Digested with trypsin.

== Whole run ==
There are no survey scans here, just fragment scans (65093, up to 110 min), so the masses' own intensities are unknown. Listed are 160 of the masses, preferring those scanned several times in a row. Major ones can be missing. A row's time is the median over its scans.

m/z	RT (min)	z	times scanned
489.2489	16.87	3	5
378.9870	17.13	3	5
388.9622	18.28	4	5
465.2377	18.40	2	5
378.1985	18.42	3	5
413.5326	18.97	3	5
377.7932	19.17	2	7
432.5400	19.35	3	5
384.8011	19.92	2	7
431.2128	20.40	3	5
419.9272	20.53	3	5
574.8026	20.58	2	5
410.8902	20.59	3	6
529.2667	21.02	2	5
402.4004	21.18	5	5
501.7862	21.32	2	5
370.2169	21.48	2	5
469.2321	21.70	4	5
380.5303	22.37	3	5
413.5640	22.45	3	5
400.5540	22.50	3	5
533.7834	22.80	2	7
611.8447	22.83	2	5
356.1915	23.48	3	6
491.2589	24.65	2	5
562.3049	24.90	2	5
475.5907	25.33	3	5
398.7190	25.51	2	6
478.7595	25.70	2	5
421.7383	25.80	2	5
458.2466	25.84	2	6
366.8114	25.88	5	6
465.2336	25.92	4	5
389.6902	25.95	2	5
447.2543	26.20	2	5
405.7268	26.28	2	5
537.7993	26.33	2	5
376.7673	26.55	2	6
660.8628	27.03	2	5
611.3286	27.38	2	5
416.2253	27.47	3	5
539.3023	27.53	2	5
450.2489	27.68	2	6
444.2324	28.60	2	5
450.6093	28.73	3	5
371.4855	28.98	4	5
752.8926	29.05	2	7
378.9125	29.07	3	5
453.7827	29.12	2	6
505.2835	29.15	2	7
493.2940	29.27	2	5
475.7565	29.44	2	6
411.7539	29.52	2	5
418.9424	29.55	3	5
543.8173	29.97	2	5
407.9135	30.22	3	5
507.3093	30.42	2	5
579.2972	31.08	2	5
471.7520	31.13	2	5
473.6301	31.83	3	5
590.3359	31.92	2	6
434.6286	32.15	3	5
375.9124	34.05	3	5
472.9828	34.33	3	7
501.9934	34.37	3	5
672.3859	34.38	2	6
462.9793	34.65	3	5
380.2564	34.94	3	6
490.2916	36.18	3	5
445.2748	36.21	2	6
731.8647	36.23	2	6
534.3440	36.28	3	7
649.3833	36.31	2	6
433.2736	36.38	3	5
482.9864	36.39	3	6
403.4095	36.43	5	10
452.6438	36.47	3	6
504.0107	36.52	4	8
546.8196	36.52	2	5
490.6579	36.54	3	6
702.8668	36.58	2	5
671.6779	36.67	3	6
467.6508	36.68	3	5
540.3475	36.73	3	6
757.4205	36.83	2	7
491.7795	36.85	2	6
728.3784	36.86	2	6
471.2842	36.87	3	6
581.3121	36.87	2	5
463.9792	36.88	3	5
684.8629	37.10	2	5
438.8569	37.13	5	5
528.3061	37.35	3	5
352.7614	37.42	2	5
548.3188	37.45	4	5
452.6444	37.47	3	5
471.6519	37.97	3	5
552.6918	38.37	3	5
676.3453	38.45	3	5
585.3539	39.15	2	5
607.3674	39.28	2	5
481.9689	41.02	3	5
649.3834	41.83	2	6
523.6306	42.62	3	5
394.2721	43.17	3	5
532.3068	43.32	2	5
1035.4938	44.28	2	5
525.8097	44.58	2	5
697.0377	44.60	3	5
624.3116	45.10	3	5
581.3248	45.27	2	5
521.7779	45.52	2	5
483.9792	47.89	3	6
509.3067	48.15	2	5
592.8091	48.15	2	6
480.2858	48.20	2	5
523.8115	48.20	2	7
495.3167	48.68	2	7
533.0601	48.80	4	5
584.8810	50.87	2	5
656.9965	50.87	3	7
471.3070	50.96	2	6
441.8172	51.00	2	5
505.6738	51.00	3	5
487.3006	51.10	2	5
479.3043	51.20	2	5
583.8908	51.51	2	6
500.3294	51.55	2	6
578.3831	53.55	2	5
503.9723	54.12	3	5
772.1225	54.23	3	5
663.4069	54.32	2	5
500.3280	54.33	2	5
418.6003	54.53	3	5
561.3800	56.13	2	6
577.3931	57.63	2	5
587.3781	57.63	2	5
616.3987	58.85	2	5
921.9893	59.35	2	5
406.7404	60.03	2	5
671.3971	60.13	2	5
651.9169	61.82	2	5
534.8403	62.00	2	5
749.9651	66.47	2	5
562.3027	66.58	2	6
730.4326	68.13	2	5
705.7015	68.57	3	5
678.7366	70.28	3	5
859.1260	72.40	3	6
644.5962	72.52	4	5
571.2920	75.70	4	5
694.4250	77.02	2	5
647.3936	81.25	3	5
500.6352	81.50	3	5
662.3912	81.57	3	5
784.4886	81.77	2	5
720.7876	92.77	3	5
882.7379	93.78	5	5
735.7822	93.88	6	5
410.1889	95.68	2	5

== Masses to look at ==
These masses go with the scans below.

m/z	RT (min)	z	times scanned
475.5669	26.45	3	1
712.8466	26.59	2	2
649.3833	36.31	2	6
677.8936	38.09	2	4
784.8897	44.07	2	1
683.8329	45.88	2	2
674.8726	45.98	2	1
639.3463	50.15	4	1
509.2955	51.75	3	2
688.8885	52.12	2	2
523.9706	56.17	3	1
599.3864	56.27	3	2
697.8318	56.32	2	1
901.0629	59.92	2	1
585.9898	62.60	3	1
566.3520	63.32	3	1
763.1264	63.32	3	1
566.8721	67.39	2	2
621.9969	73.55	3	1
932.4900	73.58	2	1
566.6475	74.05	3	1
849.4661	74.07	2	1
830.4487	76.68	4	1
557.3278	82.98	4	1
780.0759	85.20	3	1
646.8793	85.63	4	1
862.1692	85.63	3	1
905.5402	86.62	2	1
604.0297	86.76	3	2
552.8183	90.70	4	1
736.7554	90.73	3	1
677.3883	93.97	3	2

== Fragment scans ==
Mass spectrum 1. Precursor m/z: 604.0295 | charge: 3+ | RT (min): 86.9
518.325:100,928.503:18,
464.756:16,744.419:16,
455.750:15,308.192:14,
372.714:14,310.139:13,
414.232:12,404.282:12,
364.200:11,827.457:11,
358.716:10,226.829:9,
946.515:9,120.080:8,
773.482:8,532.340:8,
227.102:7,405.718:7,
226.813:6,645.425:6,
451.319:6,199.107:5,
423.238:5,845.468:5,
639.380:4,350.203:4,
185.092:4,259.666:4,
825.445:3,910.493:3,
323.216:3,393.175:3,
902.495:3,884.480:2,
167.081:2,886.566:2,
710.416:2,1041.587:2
Possible sequences:
1. (+304.21)-NIIQLVDAGMK(+304.21) 90%
What each peak is:
b4 773.482
b2 532.340
b3 645.425
y1 451.319
y3 639.380
y5 825.445
b5 886.566
y4 710.416

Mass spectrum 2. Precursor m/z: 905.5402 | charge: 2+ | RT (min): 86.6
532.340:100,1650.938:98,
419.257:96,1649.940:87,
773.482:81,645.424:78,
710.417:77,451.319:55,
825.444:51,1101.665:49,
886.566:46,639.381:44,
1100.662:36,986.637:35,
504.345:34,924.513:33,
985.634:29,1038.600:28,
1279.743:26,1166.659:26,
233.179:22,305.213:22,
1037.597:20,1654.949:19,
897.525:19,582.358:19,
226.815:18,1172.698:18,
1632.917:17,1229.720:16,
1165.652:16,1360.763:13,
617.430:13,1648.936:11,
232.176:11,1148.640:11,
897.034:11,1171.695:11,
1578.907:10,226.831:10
The same neutral mass as scan 1, at another charge and at about the same time. The peaks in common include that scan's b2, b3, b4, b5, y1, y3, y4 and y5.
Possible sequences:
1. (+304.21)-NIIQLVDAGMK(+304.21) 99%
What each peak is:
b2 532.340
b1 419.257
b4 773.482
b3 645.424
y4 710.417
y1 451.319
y5 825.444
b7 13C 1101.665
b5 886.566
y3 639.381
b7 1100.662
b6 13C 986.637
a2 504.345
y6 924.513
b6 985.634
intact tag 305.213
y7 1037.597
y2 582.358
y8 1165.652
a3 617.430
precursor-NH3^2 897.034
b8 1171.695

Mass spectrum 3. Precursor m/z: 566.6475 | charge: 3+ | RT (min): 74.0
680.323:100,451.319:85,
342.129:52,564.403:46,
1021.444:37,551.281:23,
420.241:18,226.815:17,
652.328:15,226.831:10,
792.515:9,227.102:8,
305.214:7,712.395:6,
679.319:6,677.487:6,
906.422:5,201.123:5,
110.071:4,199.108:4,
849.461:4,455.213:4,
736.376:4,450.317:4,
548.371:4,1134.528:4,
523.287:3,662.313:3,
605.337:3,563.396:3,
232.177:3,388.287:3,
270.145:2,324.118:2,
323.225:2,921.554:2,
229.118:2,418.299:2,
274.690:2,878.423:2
Possible sequences:
1. (+304.21)-DMEPEDLLK(+304.21) 99%
What each peak is:
b3 680.323
y1 451.319
internal PED 342.129
y2 564.403
b6 1021.444
b2 551.281
b1 420.241
a3 652.328
y4 792.515
internal EP 227.102
intact tag 305.214
y3 677.487
b5 906.422
internal DL-CO 201.123
internal EP-CO 199.108
precursor^2 849.461
internal PEDL 455.213
b7 1134.528
a2 523.287
b3-H2O 662.313
internal PED-H2O 324.118
y5 921.554
internal DL 229.118
a5 878.423

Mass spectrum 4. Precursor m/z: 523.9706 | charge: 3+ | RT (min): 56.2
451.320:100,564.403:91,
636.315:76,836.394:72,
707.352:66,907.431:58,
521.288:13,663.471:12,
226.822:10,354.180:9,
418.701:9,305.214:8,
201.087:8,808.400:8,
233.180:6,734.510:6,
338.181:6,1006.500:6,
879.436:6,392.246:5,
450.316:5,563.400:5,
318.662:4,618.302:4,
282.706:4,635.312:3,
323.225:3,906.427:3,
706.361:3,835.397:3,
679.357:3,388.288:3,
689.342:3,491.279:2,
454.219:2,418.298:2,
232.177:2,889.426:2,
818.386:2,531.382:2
Possible sequences:
1. (+304.21)-SEDAEAVLK(+304.21) 99%
What each peak is:
y1 451.320
y2 564.403
b3 636.315
b5 836.394
b4 707.352
b6 907.431
b2 521.288
y3 663.471
intact tag 305.214
internal AE 201.087
a5 808.400
y4 734.510
b7 1006.500
a6 879.436
b1 392.246
b3-H2O 618.302
y2^2 282.706
a4 679.357
b4-H2O 689.342
b6-H2O 889.426
b5-H2O 818.386

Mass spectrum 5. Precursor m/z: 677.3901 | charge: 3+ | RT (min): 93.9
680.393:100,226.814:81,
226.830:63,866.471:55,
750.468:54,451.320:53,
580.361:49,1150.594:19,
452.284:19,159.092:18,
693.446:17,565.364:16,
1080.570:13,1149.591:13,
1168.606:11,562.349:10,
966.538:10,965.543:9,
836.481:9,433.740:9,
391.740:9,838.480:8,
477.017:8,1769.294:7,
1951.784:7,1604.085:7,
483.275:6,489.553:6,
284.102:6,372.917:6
Possible sequences:
1. (+304.21)-FLDWVDSIGLEK(+304.21) 90%
What each peak is:
b3 680.393
b4 866.471
y4 750.468
y1 451.320
y2 580.361
b1 452.284
immonium W 159.092
y3 693.446
b2 565.364
b6 1080.570
b7-H2O 1149.591
y2-H2O 562.349
b5 13C 966.538
b5 965.543
a4 838.480

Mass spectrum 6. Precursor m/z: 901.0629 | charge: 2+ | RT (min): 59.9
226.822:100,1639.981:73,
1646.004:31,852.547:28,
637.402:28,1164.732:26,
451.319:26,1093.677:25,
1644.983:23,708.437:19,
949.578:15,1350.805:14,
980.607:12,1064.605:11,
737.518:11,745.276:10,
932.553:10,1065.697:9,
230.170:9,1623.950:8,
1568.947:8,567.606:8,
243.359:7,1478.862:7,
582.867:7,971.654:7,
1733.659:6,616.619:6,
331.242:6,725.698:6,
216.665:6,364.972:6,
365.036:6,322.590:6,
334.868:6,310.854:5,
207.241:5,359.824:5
Possible sequences:
1. (+304.21)-K(+304.21)DQLAWK(+304.21) 99%
What each peak is:
b2 852.547
y2 637.402
b5 1164.732
y1 451.319
b4 1093.677
y3 708.437
y5 949.578
b6 1350.805
b3 980.607
y6 1064.605
b1 737.518
y5-NH3 932.553
a4 1065.697
b5^2 582.867

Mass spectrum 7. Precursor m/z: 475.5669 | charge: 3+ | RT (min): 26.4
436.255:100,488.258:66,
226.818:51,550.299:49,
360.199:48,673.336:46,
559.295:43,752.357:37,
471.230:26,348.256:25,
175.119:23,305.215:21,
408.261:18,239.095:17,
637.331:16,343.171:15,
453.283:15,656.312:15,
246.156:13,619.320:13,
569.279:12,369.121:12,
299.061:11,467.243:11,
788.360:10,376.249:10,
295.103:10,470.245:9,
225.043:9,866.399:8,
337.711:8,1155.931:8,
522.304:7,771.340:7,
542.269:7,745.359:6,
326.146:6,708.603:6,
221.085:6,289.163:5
Possible sequences:
1. (+304.21)-MNSDNAQNAR 99%
What each peak is:
b1 436.255
y4 488.258
b2 550.299
y3 360.199
y6 673.336
y5 559.295
b4 752.357
y4-NH3 471.230
y1 175.119
intact tag 305.215
a1 408.261
b3 637.331
y3-NH3 343.171
y6-NH3 656.312
y2 246.156
b3-H2O 619.320
y7 788.360
y4-H2O 470.245
b5 866.399
a2 522.304
y7-NH3 771.340
y5-NH3 542.269

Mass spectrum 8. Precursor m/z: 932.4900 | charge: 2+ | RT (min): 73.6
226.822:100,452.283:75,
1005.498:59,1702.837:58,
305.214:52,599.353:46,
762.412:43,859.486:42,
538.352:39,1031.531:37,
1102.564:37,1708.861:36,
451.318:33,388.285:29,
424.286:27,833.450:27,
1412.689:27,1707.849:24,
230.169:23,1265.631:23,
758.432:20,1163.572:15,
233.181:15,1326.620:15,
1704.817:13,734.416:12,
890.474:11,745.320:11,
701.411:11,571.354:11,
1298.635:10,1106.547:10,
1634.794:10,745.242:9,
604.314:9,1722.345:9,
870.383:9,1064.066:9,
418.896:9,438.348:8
Possible sequences:
1. (+304.21)-FFYAGDTGYSK(+304.21) 99%
What each peak is:
b1 452.283
b6 1005.498
intact tag 305.214
b2 599.353
b3 762.412
y5 859.486
y2 538.352
y7 1031.531
y8 1102.564
y1 451.318
a1 424.286
b4 833.450
y10 1412.689
y9 1265.631
y4 758.432
b8 1163.572
b9 1326.620
a3 734.416
b5 890.474
y3 701.411
a2 571.354
a9 1298.635
b7 1106.547

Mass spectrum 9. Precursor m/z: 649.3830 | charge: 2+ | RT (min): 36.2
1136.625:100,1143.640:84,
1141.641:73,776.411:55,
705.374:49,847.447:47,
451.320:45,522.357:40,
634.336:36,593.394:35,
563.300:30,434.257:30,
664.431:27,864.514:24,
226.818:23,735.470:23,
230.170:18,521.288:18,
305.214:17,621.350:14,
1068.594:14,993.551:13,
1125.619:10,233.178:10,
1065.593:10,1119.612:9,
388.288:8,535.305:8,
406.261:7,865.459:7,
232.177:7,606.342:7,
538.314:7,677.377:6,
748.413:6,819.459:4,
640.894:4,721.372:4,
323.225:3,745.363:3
Possible sequences:
1. (+304.21)-EEAAAAK(+304.21) 99%
What each peak is:
b5 776.411
b4 705.374
b6 847.447
y1 451.320
y2 522.357
b3 634.336
y3 593.394
b2 563.300
b1 434.257
y4 664.431
y6 864.514
y5 735.470
intact tag 305.214
a2 535.305
a1 406.261
a3 606.342
a4 677.377
a5 748.413

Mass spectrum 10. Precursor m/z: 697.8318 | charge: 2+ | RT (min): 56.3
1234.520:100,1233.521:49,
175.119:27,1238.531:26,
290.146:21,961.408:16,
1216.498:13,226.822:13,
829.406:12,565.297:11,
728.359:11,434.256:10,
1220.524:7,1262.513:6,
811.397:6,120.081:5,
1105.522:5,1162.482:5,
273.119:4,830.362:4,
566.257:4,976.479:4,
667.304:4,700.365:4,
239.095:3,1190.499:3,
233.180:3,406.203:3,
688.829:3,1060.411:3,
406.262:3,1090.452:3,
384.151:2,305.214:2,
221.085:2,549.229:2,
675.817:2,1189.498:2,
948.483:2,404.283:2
Possible sequences:
1. (+304.21)-EMYTFEDR 99%
What each peak is:
y1 175.119
y2 290.146
y7 961.408
b4 829.406
b2 565.297
b3 728.359
b1 434.256
b4-H2O 811.397
immonium F 120.081
b6 1105.522
y2-NH3 273.119
y6 830.362
y4 566.257
b5 976.479
y5 667.304
a3 700.365
precursor-H2O^2 688.829
a1 406.262
intact tag 305.214
y4-NH3 549.229
a5 948.483

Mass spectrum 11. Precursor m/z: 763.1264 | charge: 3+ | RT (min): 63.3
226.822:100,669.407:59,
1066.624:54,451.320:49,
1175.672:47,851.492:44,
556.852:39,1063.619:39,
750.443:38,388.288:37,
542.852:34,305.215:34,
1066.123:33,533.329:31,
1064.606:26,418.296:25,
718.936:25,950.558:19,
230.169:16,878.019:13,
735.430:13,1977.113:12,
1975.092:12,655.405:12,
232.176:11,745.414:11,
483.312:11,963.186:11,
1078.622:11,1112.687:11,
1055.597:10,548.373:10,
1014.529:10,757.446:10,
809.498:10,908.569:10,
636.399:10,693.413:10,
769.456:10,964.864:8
Possible sequences:
1. (+304.21)-IDK(+304.21)FPQVTGGGQK(+304.21) 99%
What each peak is:
b6^2 669.407
y1 451.320
y9 1175.672
y6 851.492
b4^2 556.852
y5 750.443
intact tag 305.215
b2 533.329
b1 418.296
b7^2 718.936
y7 950.558
y11^2 878.019
b3^2 483.312
y8 1078.622
b4 1112.687
precursor-NH3^3 757.446
y3 636.399
y4 693.413
b8^2 769.456

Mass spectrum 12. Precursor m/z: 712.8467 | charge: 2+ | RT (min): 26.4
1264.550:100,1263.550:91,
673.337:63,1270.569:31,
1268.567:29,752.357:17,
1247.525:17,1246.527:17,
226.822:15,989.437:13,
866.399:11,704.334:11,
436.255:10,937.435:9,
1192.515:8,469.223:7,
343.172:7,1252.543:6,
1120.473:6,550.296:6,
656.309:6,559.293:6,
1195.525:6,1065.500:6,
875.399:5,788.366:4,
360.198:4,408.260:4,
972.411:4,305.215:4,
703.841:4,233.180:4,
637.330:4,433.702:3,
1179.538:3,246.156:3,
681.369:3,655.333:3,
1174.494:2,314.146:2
Same neutral mass as scan 7, at another charge and at about the same time. Shared peaks include that scan's b3, b4, b5, y2, y3, y5, y6 and y7.
Possible sequences:
1. (+304.21)-MNSDNAQNAR 99%
What each peak is:
y6 673.337
b4 752.357
y9 989.437
b5 866.399
precursor-NH3^2 704.334
b1 436.255
b6 937.435
y3-NH3 343.172
b2 550.296
y6-NH3 656.309
y5 559.293
b7 1065.500
y8 875.399
y7 788.366
y3 360.198
a1 408.260
y9-NH3 972.411
intact tag 305.215
precursor-H2O^2 703.841
b3 637.330
b8 1179.538
y2 246.156
internal NAQ 314.146

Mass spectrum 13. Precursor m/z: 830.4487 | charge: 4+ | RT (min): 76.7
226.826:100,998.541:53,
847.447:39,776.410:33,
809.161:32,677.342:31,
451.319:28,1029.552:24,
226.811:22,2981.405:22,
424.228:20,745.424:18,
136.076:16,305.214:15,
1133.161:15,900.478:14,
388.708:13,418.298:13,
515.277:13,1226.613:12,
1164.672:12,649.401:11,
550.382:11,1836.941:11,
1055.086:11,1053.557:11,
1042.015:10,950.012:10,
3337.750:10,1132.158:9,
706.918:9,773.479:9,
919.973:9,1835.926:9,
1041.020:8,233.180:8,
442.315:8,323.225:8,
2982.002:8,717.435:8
Possible sequences:
1. (+304.21)-EGADVAISYLPVEEEDAQ(+0.98)DVK(+304.21)K(+304.21) 90%
What each peak is:
y12^2 998.541
b6 847.447
b5 776.410
b4 677.342
y1 451.319
b8-H2O 1029.552
immonium Y 136.076
intact tag 305.214
y10^2 900.478
y6^2 649.401
y13^2 1055.086
y11^2 950.012
y7^2 706.918
y2^2 442.315

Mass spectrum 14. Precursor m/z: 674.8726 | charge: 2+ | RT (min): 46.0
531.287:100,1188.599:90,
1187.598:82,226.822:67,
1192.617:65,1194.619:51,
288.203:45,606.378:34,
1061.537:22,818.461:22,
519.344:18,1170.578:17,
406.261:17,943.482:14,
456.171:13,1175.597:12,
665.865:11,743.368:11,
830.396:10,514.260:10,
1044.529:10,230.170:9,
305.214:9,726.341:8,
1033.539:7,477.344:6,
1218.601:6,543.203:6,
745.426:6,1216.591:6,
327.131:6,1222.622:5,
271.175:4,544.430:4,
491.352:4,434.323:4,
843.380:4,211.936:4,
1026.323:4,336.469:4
Possible sequences:
1. (+304.21)-TISPDNEIR 98%
What each peak is:
y4 531.287
y2 288.203
b3 606.378
b7 1061.537
b5 818.461
b2 519.344
b1 406.261
y8 943.482
internal PDNE 456.171
precursor-H2O^2 665.865
y6 743.368
y7 830.396
y4-NH3 514.260
intact tag 305.214
y6-NH3 726.341
internal PDN 327.131
y2-NH3 271.175
a2 491.352

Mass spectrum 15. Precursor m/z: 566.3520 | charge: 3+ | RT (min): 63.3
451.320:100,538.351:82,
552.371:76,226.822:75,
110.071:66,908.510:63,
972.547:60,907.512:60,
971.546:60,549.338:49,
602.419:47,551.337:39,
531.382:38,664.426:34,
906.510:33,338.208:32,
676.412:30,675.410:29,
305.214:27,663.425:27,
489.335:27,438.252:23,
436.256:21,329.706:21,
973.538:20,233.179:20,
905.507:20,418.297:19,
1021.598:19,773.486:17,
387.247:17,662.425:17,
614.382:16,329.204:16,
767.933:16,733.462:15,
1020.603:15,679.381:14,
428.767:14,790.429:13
Possible sequences:
1. (+304.21)-LLANGTATVTK(+304.21) 99%
What each peak is:
y1 451.320
y2 552.371
b3 602.419
b2 531.382
intact tag 305.214
b1 418.297
b5 773.486

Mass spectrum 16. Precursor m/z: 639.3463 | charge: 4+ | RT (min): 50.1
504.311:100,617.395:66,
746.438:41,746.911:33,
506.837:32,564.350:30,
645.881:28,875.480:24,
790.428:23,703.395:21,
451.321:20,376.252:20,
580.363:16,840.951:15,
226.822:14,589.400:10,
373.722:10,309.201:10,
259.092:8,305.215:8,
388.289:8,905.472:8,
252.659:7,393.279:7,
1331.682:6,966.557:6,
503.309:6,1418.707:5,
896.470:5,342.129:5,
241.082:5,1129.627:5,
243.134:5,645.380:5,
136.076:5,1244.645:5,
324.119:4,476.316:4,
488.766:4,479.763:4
Possible sequences:
1. (+304.21)-AQIQEDYQK(+304.21)EM(+15.99)DK(+304.21) 90%
What each peak is:
b2 504.311
b3 617.395
y1 451.321
b1 376.252
y8^2 840.951
a3 589.400
intact tag 305.215
y9^2 905.472
immonium Y 136.076
a2 476.316

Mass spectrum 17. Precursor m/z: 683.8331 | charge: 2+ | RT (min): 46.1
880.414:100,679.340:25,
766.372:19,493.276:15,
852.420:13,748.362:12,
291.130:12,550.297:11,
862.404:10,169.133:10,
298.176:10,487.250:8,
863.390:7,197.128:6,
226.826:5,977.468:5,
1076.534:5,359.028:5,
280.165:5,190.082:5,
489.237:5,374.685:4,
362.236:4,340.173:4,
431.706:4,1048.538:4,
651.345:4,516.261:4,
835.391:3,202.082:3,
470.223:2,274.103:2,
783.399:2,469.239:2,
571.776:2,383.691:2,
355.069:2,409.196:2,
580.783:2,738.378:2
Possible sequences:
1. (+304.21)-GMGESNPVTGN 99%
What each peak is:
b6 880.414
b4 679.340
b5 766.372
b2 493.276
a6 852.420
b5-H2O 748.362
y3 291.130
b3 550.297
b6-H2O 862.404
internal PV-CO 169.133
internal PVT 298.176
y5 487.250
b6-NH3 863.390
internal PV 197.128
b7 977.468
b8 1076.534
internal PVT-H2O 280.165
y2 190.082
b1 362.236
a8 1048.538
a4 651.345
internal SN 202.082
y5-NH3 470.223
y3-NH3 274.103
y5-H2O 469.239
a5 738.378

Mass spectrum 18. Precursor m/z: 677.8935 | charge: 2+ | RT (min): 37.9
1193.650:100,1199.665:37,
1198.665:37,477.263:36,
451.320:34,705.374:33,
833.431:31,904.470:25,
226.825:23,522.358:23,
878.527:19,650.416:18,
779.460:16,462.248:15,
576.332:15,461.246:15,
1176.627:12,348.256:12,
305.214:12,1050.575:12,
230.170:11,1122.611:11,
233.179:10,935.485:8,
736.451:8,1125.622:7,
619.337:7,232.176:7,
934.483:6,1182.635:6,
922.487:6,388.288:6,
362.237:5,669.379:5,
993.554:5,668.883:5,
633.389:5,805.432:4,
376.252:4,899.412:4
Possible sequences:
1. (+304.21)-GDVEQAK(+304.21) 99%
What each peak is:
b2 477.263
y1 451.320
b4 705.374
b5 833.431
b6 904.470
y2 522.358
y5 878.527
y3 650.416
y4 779.460
b3 576.332
intact tag 305.214
b1 362.237
precursor-NH3^2 669.379
y6 993.554
precursor-H2O^2 668.883
y3-NH3 633.389

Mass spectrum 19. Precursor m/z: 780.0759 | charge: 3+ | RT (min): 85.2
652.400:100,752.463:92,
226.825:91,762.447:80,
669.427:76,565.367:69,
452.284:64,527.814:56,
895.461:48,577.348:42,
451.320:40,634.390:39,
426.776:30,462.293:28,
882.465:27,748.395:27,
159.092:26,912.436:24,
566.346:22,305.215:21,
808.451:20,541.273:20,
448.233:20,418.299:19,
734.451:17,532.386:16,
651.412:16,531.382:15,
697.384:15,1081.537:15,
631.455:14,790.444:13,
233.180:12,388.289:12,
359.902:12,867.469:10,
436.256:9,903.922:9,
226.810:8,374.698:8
Possible sequences:
1. (+304.21)-QSNNFWLYVGQMDK(+304.21) 99%
What each peak is:
b5 895.461
y1 451.320
y5 882.465
b4 748.395
immonium W 159.092
y2 566.346
intact tag 305.215
y3 697.384
b6 1081.537
a5 867.469

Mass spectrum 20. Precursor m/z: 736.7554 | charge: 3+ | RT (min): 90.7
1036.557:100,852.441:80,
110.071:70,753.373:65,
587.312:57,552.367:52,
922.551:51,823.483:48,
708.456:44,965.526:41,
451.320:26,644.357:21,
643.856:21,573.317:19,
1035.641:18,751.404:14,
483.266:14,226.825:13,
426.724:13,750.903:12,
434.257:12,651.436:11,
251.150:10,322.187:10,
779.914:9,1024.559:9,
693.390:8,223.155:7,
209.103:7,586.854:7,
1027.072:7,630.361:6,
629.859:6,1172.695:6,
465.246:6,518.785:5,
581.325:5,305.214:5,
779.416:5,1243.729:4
Possible sequences:
1. (+304.21)-EFGDVIAHLVDGVTK(+304.21) 99%
What each peak is:
b7 1036.557
b5 852.441
immonium H 110.071
b4 753.373
b8^2 587.312
y2 552.367
y6 922.551
y5 823.483
y4 708.456
b6 965.526
y1 451.320
b9^2 13C 644.357
b9^2 643.856
y7 1035.641
b11^2 13C 751.404
b11^2 750.903
b1 434.257
y3 651.436
internal HL 251.150
internal IAH 322.187
b10^2 693.390
internal HL-CO 223.155
internal AH 209.103
y8^2 586.854
y8 1172.695
internal HLVD 465.246
b2 581.325
intact tag 305.214
b12^2 779.416
y9 1243.729

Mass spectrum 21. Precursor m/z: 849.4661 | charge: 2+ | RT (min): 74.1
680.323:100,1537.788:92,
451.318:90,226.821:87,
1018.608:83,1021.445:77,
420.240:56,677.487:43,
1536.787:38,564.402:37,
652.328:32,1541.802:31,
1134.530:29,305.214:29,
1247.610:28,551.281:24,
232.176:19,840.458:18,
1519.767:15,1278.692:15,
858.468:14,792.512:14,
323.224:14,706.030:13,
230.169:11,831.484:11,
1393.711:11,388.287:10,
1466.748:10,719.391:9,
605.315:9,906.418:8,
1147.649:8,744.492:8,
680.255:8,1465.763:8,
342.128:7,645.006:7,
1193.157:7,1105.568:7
The same neutral mass as scan 3, in a different charge state and at about the same time. The peaks in common include that scan's b3, b5, b6, b7, y1, y2, y3 and y4.
Possible sequences:
1. (+304.21)-DMEPEDLLK(+304.21) 99%
What each peak is:
b3 680.323
y1 451.318
y6 1018.608
b6 1021.445
b1 420.240
y3 677.487
y2 564.402
a3 652.328
b7 1134.530
intact tag 305.214
b8 1247.610
b2 551.281
precursor-H2O^2 840.458
y8 1278.692
y4 792.512
b5 906.418
y7 1147.649
internal PED 342.128

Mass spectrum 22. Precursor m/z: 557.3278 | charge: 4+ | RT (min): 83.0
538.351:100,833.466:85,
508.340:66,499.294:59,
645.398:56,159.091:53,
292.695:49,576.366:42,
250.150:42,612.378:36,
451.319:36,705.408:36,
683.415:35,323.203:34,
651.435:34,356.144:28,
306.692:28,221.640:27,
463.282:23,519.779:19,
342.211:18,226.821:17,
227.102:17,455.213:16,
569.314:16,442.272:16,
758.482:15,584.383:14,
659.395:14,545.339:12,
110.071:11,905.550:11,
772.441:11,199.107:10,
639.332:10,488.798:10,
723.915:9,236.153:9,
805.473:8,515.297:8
Possible sequences:
1. (+304.21)-HGLAPEEVLAFIHGK(+304.21) 99%
What each peak is:
y2 508.340
b2 499.294
y3 645.398
b2^2 250.150
b3 612.378
y1 451.319
b4 683.415
y3^2 323.203
internal PEE 356.144
b3^2 306.692
b1^2 221.640
b7^2 519.779
b4^2 342.211
internal PE 227.102
internal PEEV 455.213
b8^2 569.314
b1 442.272
y4 758.482
a3 584.383
y9^2 659.395
y7^2 545.339
immonium H 110.071
y5 905.550
y11^2 772.441
internal PE-CO 199.107
internal PEEVLA 639.332
y6^2 488.798
y10^2 723.915
y11^3 515.297

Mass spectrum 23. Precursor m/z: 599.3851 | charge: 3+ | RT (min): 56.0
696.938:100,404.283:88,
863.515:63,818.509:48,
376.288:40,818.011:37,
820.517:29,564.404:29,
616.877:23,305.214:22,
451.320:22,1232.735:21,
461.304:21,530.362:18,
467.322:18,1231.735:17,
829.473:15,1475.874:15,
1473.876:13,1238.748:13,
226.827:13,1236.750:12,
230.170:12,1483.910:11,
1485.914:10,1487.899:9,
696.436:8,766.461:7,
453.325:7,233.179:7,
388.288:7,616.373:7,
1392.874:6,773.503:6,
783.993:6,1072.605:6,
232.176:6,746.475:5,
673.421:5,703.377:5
Possible sequences:
1. (+304.21)-VPK(+304.21)PSDIK(+304.21) 98%
What each peak is:
y7^2 696.938
b1 404.283
y5 863.515
a1 376.288
y2 564.404
b6^2 616.877
intact tag 305.214
y1 451.320
internal PK(+304.21) 530.362
b3^2 467.322
internal PK(+304.21)PSD 829.473
y4 766.461
y7 1392.874
b7^2 673.421

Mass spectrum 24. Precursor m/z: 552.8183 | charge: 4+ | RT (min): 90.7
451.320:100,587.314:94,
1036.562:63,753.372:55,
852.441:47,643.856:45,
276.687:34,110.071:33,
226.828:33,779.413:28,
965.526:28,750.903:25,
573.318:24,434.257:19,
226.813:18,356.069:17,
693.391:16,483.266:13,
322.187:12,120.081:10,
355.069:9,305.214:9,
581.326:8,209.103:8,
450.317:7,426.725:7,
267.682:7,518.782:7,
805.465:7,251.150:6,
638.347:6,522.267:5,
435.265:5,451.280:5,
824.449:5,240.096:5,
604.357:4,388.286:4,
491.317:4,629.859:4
The same neutral mass as scan 20, at another charge and at about the same time. Shared peaks include that scan's b6, b7, b8^2, b9^2, b10^2, b11^2, b12^2 and y1.
Possible sequences:
1. (+304.21)-EFGDVIAHLVDGVTK(+304.21) 99%
What each peak is:
y1 451.320
b8^2 587.314
b7 1036.562
b4 753.372
b5 852.441
b9^2 643.856
y2^2 276.687
immonium H 110.071
b12^2 779.413
b6 965.526
b11^2 750.903
b1 434.257
b10^2 693.391
internal IAH 322.187
immonium F 120.081
intact tag 305.214
b2 581.326
internal AH 209.103
y2-H2O^2 267.682
internal HL 251.150
b3 638.347
a5 824.449

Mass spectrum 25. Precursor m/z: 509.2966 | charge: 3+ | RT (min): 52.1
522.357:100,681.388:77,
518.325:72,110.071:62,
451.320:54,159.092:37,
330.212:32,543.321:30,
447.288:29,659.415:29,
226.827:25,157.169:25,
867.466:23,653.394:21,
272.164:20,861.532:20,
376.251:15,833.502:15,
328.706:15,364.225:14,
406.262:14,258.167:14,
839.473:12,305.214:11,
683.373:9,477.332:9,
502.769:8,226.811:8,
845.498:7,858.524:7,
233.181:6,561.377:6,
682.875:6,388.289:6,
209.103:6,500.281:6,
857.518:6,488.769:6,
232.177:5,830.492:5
Possible sequences:
1. (+304.21)-AAAYWHAK(+304.21) 99%
What each peak is:
y2 522.357
b4 681.388
b3 518.325
immonium H 110.071
y1 451.320
immonium W 159.092
y3^2 330.212
b2 447.288
y3 659.415
b5 867.466
a4 653.394
b1 376.251
a5 839.473
intact tag 305.214
b6^2 502.769
y4 845.498
internal HA 209.103

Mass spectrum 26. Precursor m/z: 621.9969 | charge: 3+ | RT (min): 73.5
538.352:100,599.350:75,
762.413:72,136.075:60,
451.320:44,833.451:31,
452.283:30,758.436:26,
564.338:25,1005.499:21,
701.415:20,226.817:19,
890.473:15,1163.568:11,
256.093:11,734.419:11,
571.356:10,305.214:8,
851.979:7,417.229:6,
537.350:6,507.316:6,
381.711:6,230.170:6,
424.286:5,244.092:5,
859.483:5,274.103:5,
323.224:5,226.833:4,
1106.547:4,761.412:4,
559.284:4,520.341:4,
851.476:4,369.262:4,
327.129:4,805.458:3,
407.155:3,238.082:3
The same neutral mass as scan 8, in a different charge state and at about the same time. Shared peaks include scan 8's b6, b7, b8, y1, y2, y3, y4 and y5.
Possible sequences:
1. (+304.21)-FFYAGDTGYSK(+304.21) 99%
What each peak is:
y2 538.352
b2 599.350
b3 762.413
immonium Y 136.075
y1 451.320
b4 833.451
b1 452.283
y4 758.436
b6 1005.499
y3 701.415
b5 890.473
b8 1163.568
internal GDT-H2O 256.093
a3 734.419
a2 571.356
intact tag 305.214
a1 424.286
internal AGD 244.092
y5 859.483
internal GDT 274.103
b7 1106.547
y2-H2O 520.341
a4 805.458
internal YAGD 407.155

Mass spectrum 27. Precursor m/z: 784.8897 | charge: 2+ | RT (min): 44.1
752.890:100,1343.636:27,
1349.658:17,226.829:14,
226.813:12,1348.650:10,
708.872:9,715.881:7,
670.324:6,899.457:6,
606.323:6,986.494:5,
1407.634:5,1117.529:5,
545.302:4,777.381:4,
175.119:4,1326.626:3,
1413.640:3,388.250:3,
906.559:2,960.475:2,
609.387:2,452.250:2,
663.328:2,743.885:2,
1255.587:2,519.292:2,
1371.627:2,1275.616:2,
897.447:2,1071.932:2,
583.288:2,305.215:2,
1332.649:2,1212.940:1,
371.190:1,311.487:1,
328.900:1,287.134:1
Possible sequences:
1. (+304.21)-M(+15.99)MSPQEQLER 90%
What each peak is:
precursor-CH4SO^2 752.890
b3 670.324
y7 899.457
b3-CH4SO 606.323
y8 986.494
y9 1117.529
y4 545.302
y1 175.119
b6-CH4SO 960.475
b1 452.250
b2-CH4SO 519.292
b2 583.288
intact tag 305.215
y2-NH3 287.134

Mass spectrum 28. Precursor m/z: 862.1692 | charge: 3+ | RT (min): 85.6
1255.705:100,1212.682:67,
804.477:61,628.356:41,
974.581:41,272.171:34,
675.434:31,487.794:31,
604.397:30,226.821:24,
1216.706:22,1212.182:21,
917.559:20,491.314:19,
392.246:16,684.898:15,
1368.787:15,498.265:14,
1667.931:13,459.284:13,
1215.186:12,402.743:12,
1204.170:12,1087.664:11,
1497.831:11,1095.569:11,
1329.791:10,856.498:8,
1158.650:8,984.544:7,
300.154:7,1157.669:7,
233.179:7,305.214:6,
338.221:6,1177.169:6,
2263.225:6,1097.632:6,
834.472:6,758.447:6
Possible sequences:
1. (+304.21)-SVLAELGLELPGGNK(+304.21)PEPR 99%
What each peak is:
y9 1255.705
b5 804.477
y9^2 628.356
b7 974.581
y2 272.171
b4 675.434
b3 604.397
b9 1216.706
b6 917.559
b2 491.314
b1 392.246
y10^2 684.898
y10 1368.787
y4 498.265
y13 1667.931
b8 1087.664
y11 1497.831
b10 1329.791
precursor-NH3^3 856.498
y8 1158.650
internal ELG 300.154
intact tag 305.214
y13^2 834.472
internal PGGNK(+304.21) 758.447

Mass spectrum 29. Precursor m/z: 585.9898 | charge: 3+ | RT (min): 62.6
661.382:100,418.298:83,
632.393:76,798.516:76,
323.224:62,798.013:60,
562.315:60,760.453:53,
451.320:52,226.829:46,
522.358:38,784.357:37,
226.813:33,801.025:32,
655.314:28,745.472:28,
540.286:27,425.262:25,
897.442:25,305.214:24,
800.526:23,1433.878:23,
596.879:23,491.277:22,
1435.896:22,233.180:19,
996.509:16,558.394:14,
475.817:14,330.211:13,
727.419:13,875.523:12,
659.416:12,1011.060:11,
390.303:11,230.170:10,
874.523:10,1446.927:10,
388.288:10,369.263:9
Possible sequences:
1. (+304.21)-ADAVVVLEN(+0.98)DLHR 99%
What each peak is:
b4 661.382
b3 562.315
b5 760.453
y6 784.357
y5 655.314
y4 540.286
y3 425.262
y7 897.442
intact tag 305.214
b2 491.277
y8 996.509

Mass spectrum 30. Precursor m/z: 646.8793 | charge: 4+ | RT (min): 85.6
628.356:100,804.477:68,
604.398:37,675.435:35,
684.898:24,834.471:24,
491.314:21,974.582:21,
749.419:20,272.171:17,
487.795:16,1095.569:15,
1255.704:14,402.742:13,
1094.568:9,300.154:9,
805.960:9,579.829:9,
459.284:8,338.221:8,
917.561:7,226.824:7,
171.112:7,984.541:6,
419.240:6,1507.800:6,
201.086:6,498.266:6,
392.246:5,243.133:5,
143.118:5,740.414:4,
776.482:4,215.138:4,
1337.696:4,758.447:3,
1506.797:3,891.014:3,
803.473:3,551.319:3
The same neutral mass as scan 28, in a different charge state and at about the same time. Recurring here: that scan's b6, b7, y2, y4, y9, y9^2, y10^2 and y13^2.
Possible sequences:
1. (+304.21)-SVLAELGLELPGGNK(+304.21)PEPR 99%
What each peak is:
y9^2 628.356
b5 804.477
b3 604.398
b4 675.435
y10^2 684.898
y13^2 834.471
b2 491.314
b7 974.582
y11^2 749.419
y2 272.171
y9 1255.704
internal ELG 300.154
y12^2 805.960
y8^2 579.829
b6 917.561
internal LG 171.112
y9^3 419.240
internal AE 201.086
y4 498.266
b1 392.246
internal EL 243.133
internal LG-CO 143.118
y11-H2O^2 740.414
a5 776.482
internal EL-CO 215.138
internal PGGNK(+304.21) 758.447
y14^2 891.014
y7^2 551.319

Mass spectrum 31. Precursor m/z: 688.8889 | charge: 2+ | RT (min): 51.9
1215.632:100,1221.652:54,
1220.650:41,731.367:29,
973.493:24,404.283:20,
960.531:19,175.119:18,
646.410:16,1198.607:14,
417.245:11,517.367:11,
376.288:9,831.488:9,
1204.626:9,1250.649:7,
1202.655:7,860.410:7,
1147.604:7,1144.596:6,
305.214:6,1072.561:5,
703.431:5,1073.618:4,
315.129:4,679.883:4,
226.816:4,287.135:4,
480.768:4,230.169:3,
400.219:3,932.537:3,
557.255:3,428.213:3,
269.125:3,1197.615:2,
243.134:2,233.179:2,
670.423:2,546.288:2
Possible sequences:
1. (+304.21)-VLEGQEIER 99%
What each peak is:
y6 731.367
y8 973.493
b1 404.283
b6 960.531
y1 175.119
b3 646.410
y3 417.245
b2 517.367
a1 376.288
b5 831.488
b8 1202.655
y7 860.410
intact tag 305.214
b4 703.431
b7 1073.618
internal EGQ 315.129
precursor-H2O^2 679.883
y2-NH3 287.135
y3-NH3 400.219
a6 932.537
internal LEGQ 428.213
internal LE 243.134
y4 546.288

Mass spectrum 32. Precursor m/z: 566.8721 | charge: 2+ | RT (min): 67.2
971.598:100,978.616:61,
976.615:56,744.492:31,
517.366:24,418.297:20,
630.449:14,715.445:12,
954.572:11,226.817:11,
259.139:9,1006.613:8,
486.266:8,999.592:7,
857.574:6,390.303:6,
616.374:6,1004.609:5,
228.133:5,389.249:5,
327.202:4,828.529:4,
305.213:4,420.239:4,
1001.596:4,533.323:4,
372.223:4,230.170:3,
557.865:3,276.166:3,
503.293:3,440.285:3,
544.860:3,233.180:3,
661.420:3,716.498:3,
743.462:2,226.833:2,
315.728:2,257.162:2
Possible sequences:
1. (+304.21)-IVINITR 99%
What each peak is:
b4 744.492
b2 517.366
b1 418.297
b3 630.449
y6 715.445
y2-NH3 259.139
y4-NH3 486.266
b5 857.574
a1 390.303
y5 616.374
y3 389.249
internal VIN 327.202
intact tag 305.213
y3-NH3 372.223
precursor-H2O^2 557.865
y2 276.166
y4 503.293
internal VINI 440.285
a4 716.498

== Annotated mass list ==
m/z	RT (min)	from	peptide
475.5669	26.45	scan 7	(+304.21)-MNSDNAQNAR
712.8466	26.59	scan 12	(+304.21)-MNSDNAQNAR
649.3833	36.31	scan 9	(+304.21)-EEAAAAK(+304.21)
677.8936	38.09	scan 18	(+304.21)-GDVEQAK(+304.21)
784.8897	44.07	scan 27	(+304.21)-M(+15.99)MSPQEQLER
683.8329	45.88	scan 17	(+304.21)-GMGESNPVTGN
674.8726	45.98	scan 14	(+304.21)-TISPDNEIR
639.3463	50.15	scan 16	(+304.21)-AQIQEDYQK(+304.21)EM(+15.99)DK(+304.21)
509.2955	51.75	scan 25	(+304.21)-AAAYWHAK(+304.21)
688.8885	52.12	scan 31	(+304.21)-VLEGQEIER
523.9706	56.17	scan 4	(+304.21)-SEDAEAVLK(+304.21)
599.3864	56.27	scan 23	(+304.21)-VPK(+304.21)PSDIK(+304.21)
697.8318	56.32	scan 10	(+304.21)-EMYTFEDR
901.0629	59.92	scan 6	(+304.21)-K(+304.21)DQLAWK(+304.21)
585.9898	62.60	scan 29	(+304.21)-ADAVVVLEN(+0.98)DLHR
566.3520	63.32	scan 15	(+304.21)-LLANGTATVTK(+304.21)
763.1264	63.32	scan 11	(+304.21)-IDK(+304.21)FPQVTGGGQK(+304.21)
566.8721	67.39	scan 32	(+304.21)-IVINITR
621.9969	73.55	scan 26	(+304.21)-FFYAGDTGYSK(+304.21)
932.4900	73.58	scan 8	(+304.21)-FFYAGDTGYSK(+304.21)
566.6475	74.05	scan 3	(+304.21)-DMEPEDLLK(+304.21)
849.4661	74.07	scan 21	(+304.21)-DMEPEDLLK(+304.21)
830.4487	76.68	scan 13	(+304.21)-EGADVAISYLPVEEEDAQ(+0.98)DVK(+304.21)K(+304.21)
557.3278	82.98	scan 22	(+304.21)-HGLAPEEVLAFIHGK(+304.21)
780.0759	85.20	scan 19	(+304.21)-QSNNFWLYVGQMDK(+304.21)
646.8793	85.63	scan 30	(+304.21)-SVLAELGLELPGGNK(+304.21)PEPR
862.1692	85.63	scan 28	(+304.21)-SVLAELGLELPGGNK(+304.21)PEPR
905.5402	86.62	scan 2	(+304.21)-NIIQLVDAGMK(+304.21)
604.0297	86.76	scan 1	(+304.21)-NIIQLVDAGMK(+304.21)
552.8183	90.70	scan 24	(+304.21)-EFGDVIAHLVDGVTK(+304.21)
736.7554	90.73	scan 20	(+304.21)-EFGDVIAHLVDGVTK(+304.21)
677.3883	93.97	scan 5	(+304.21)-FLDWVDSIGLEK(+304.21)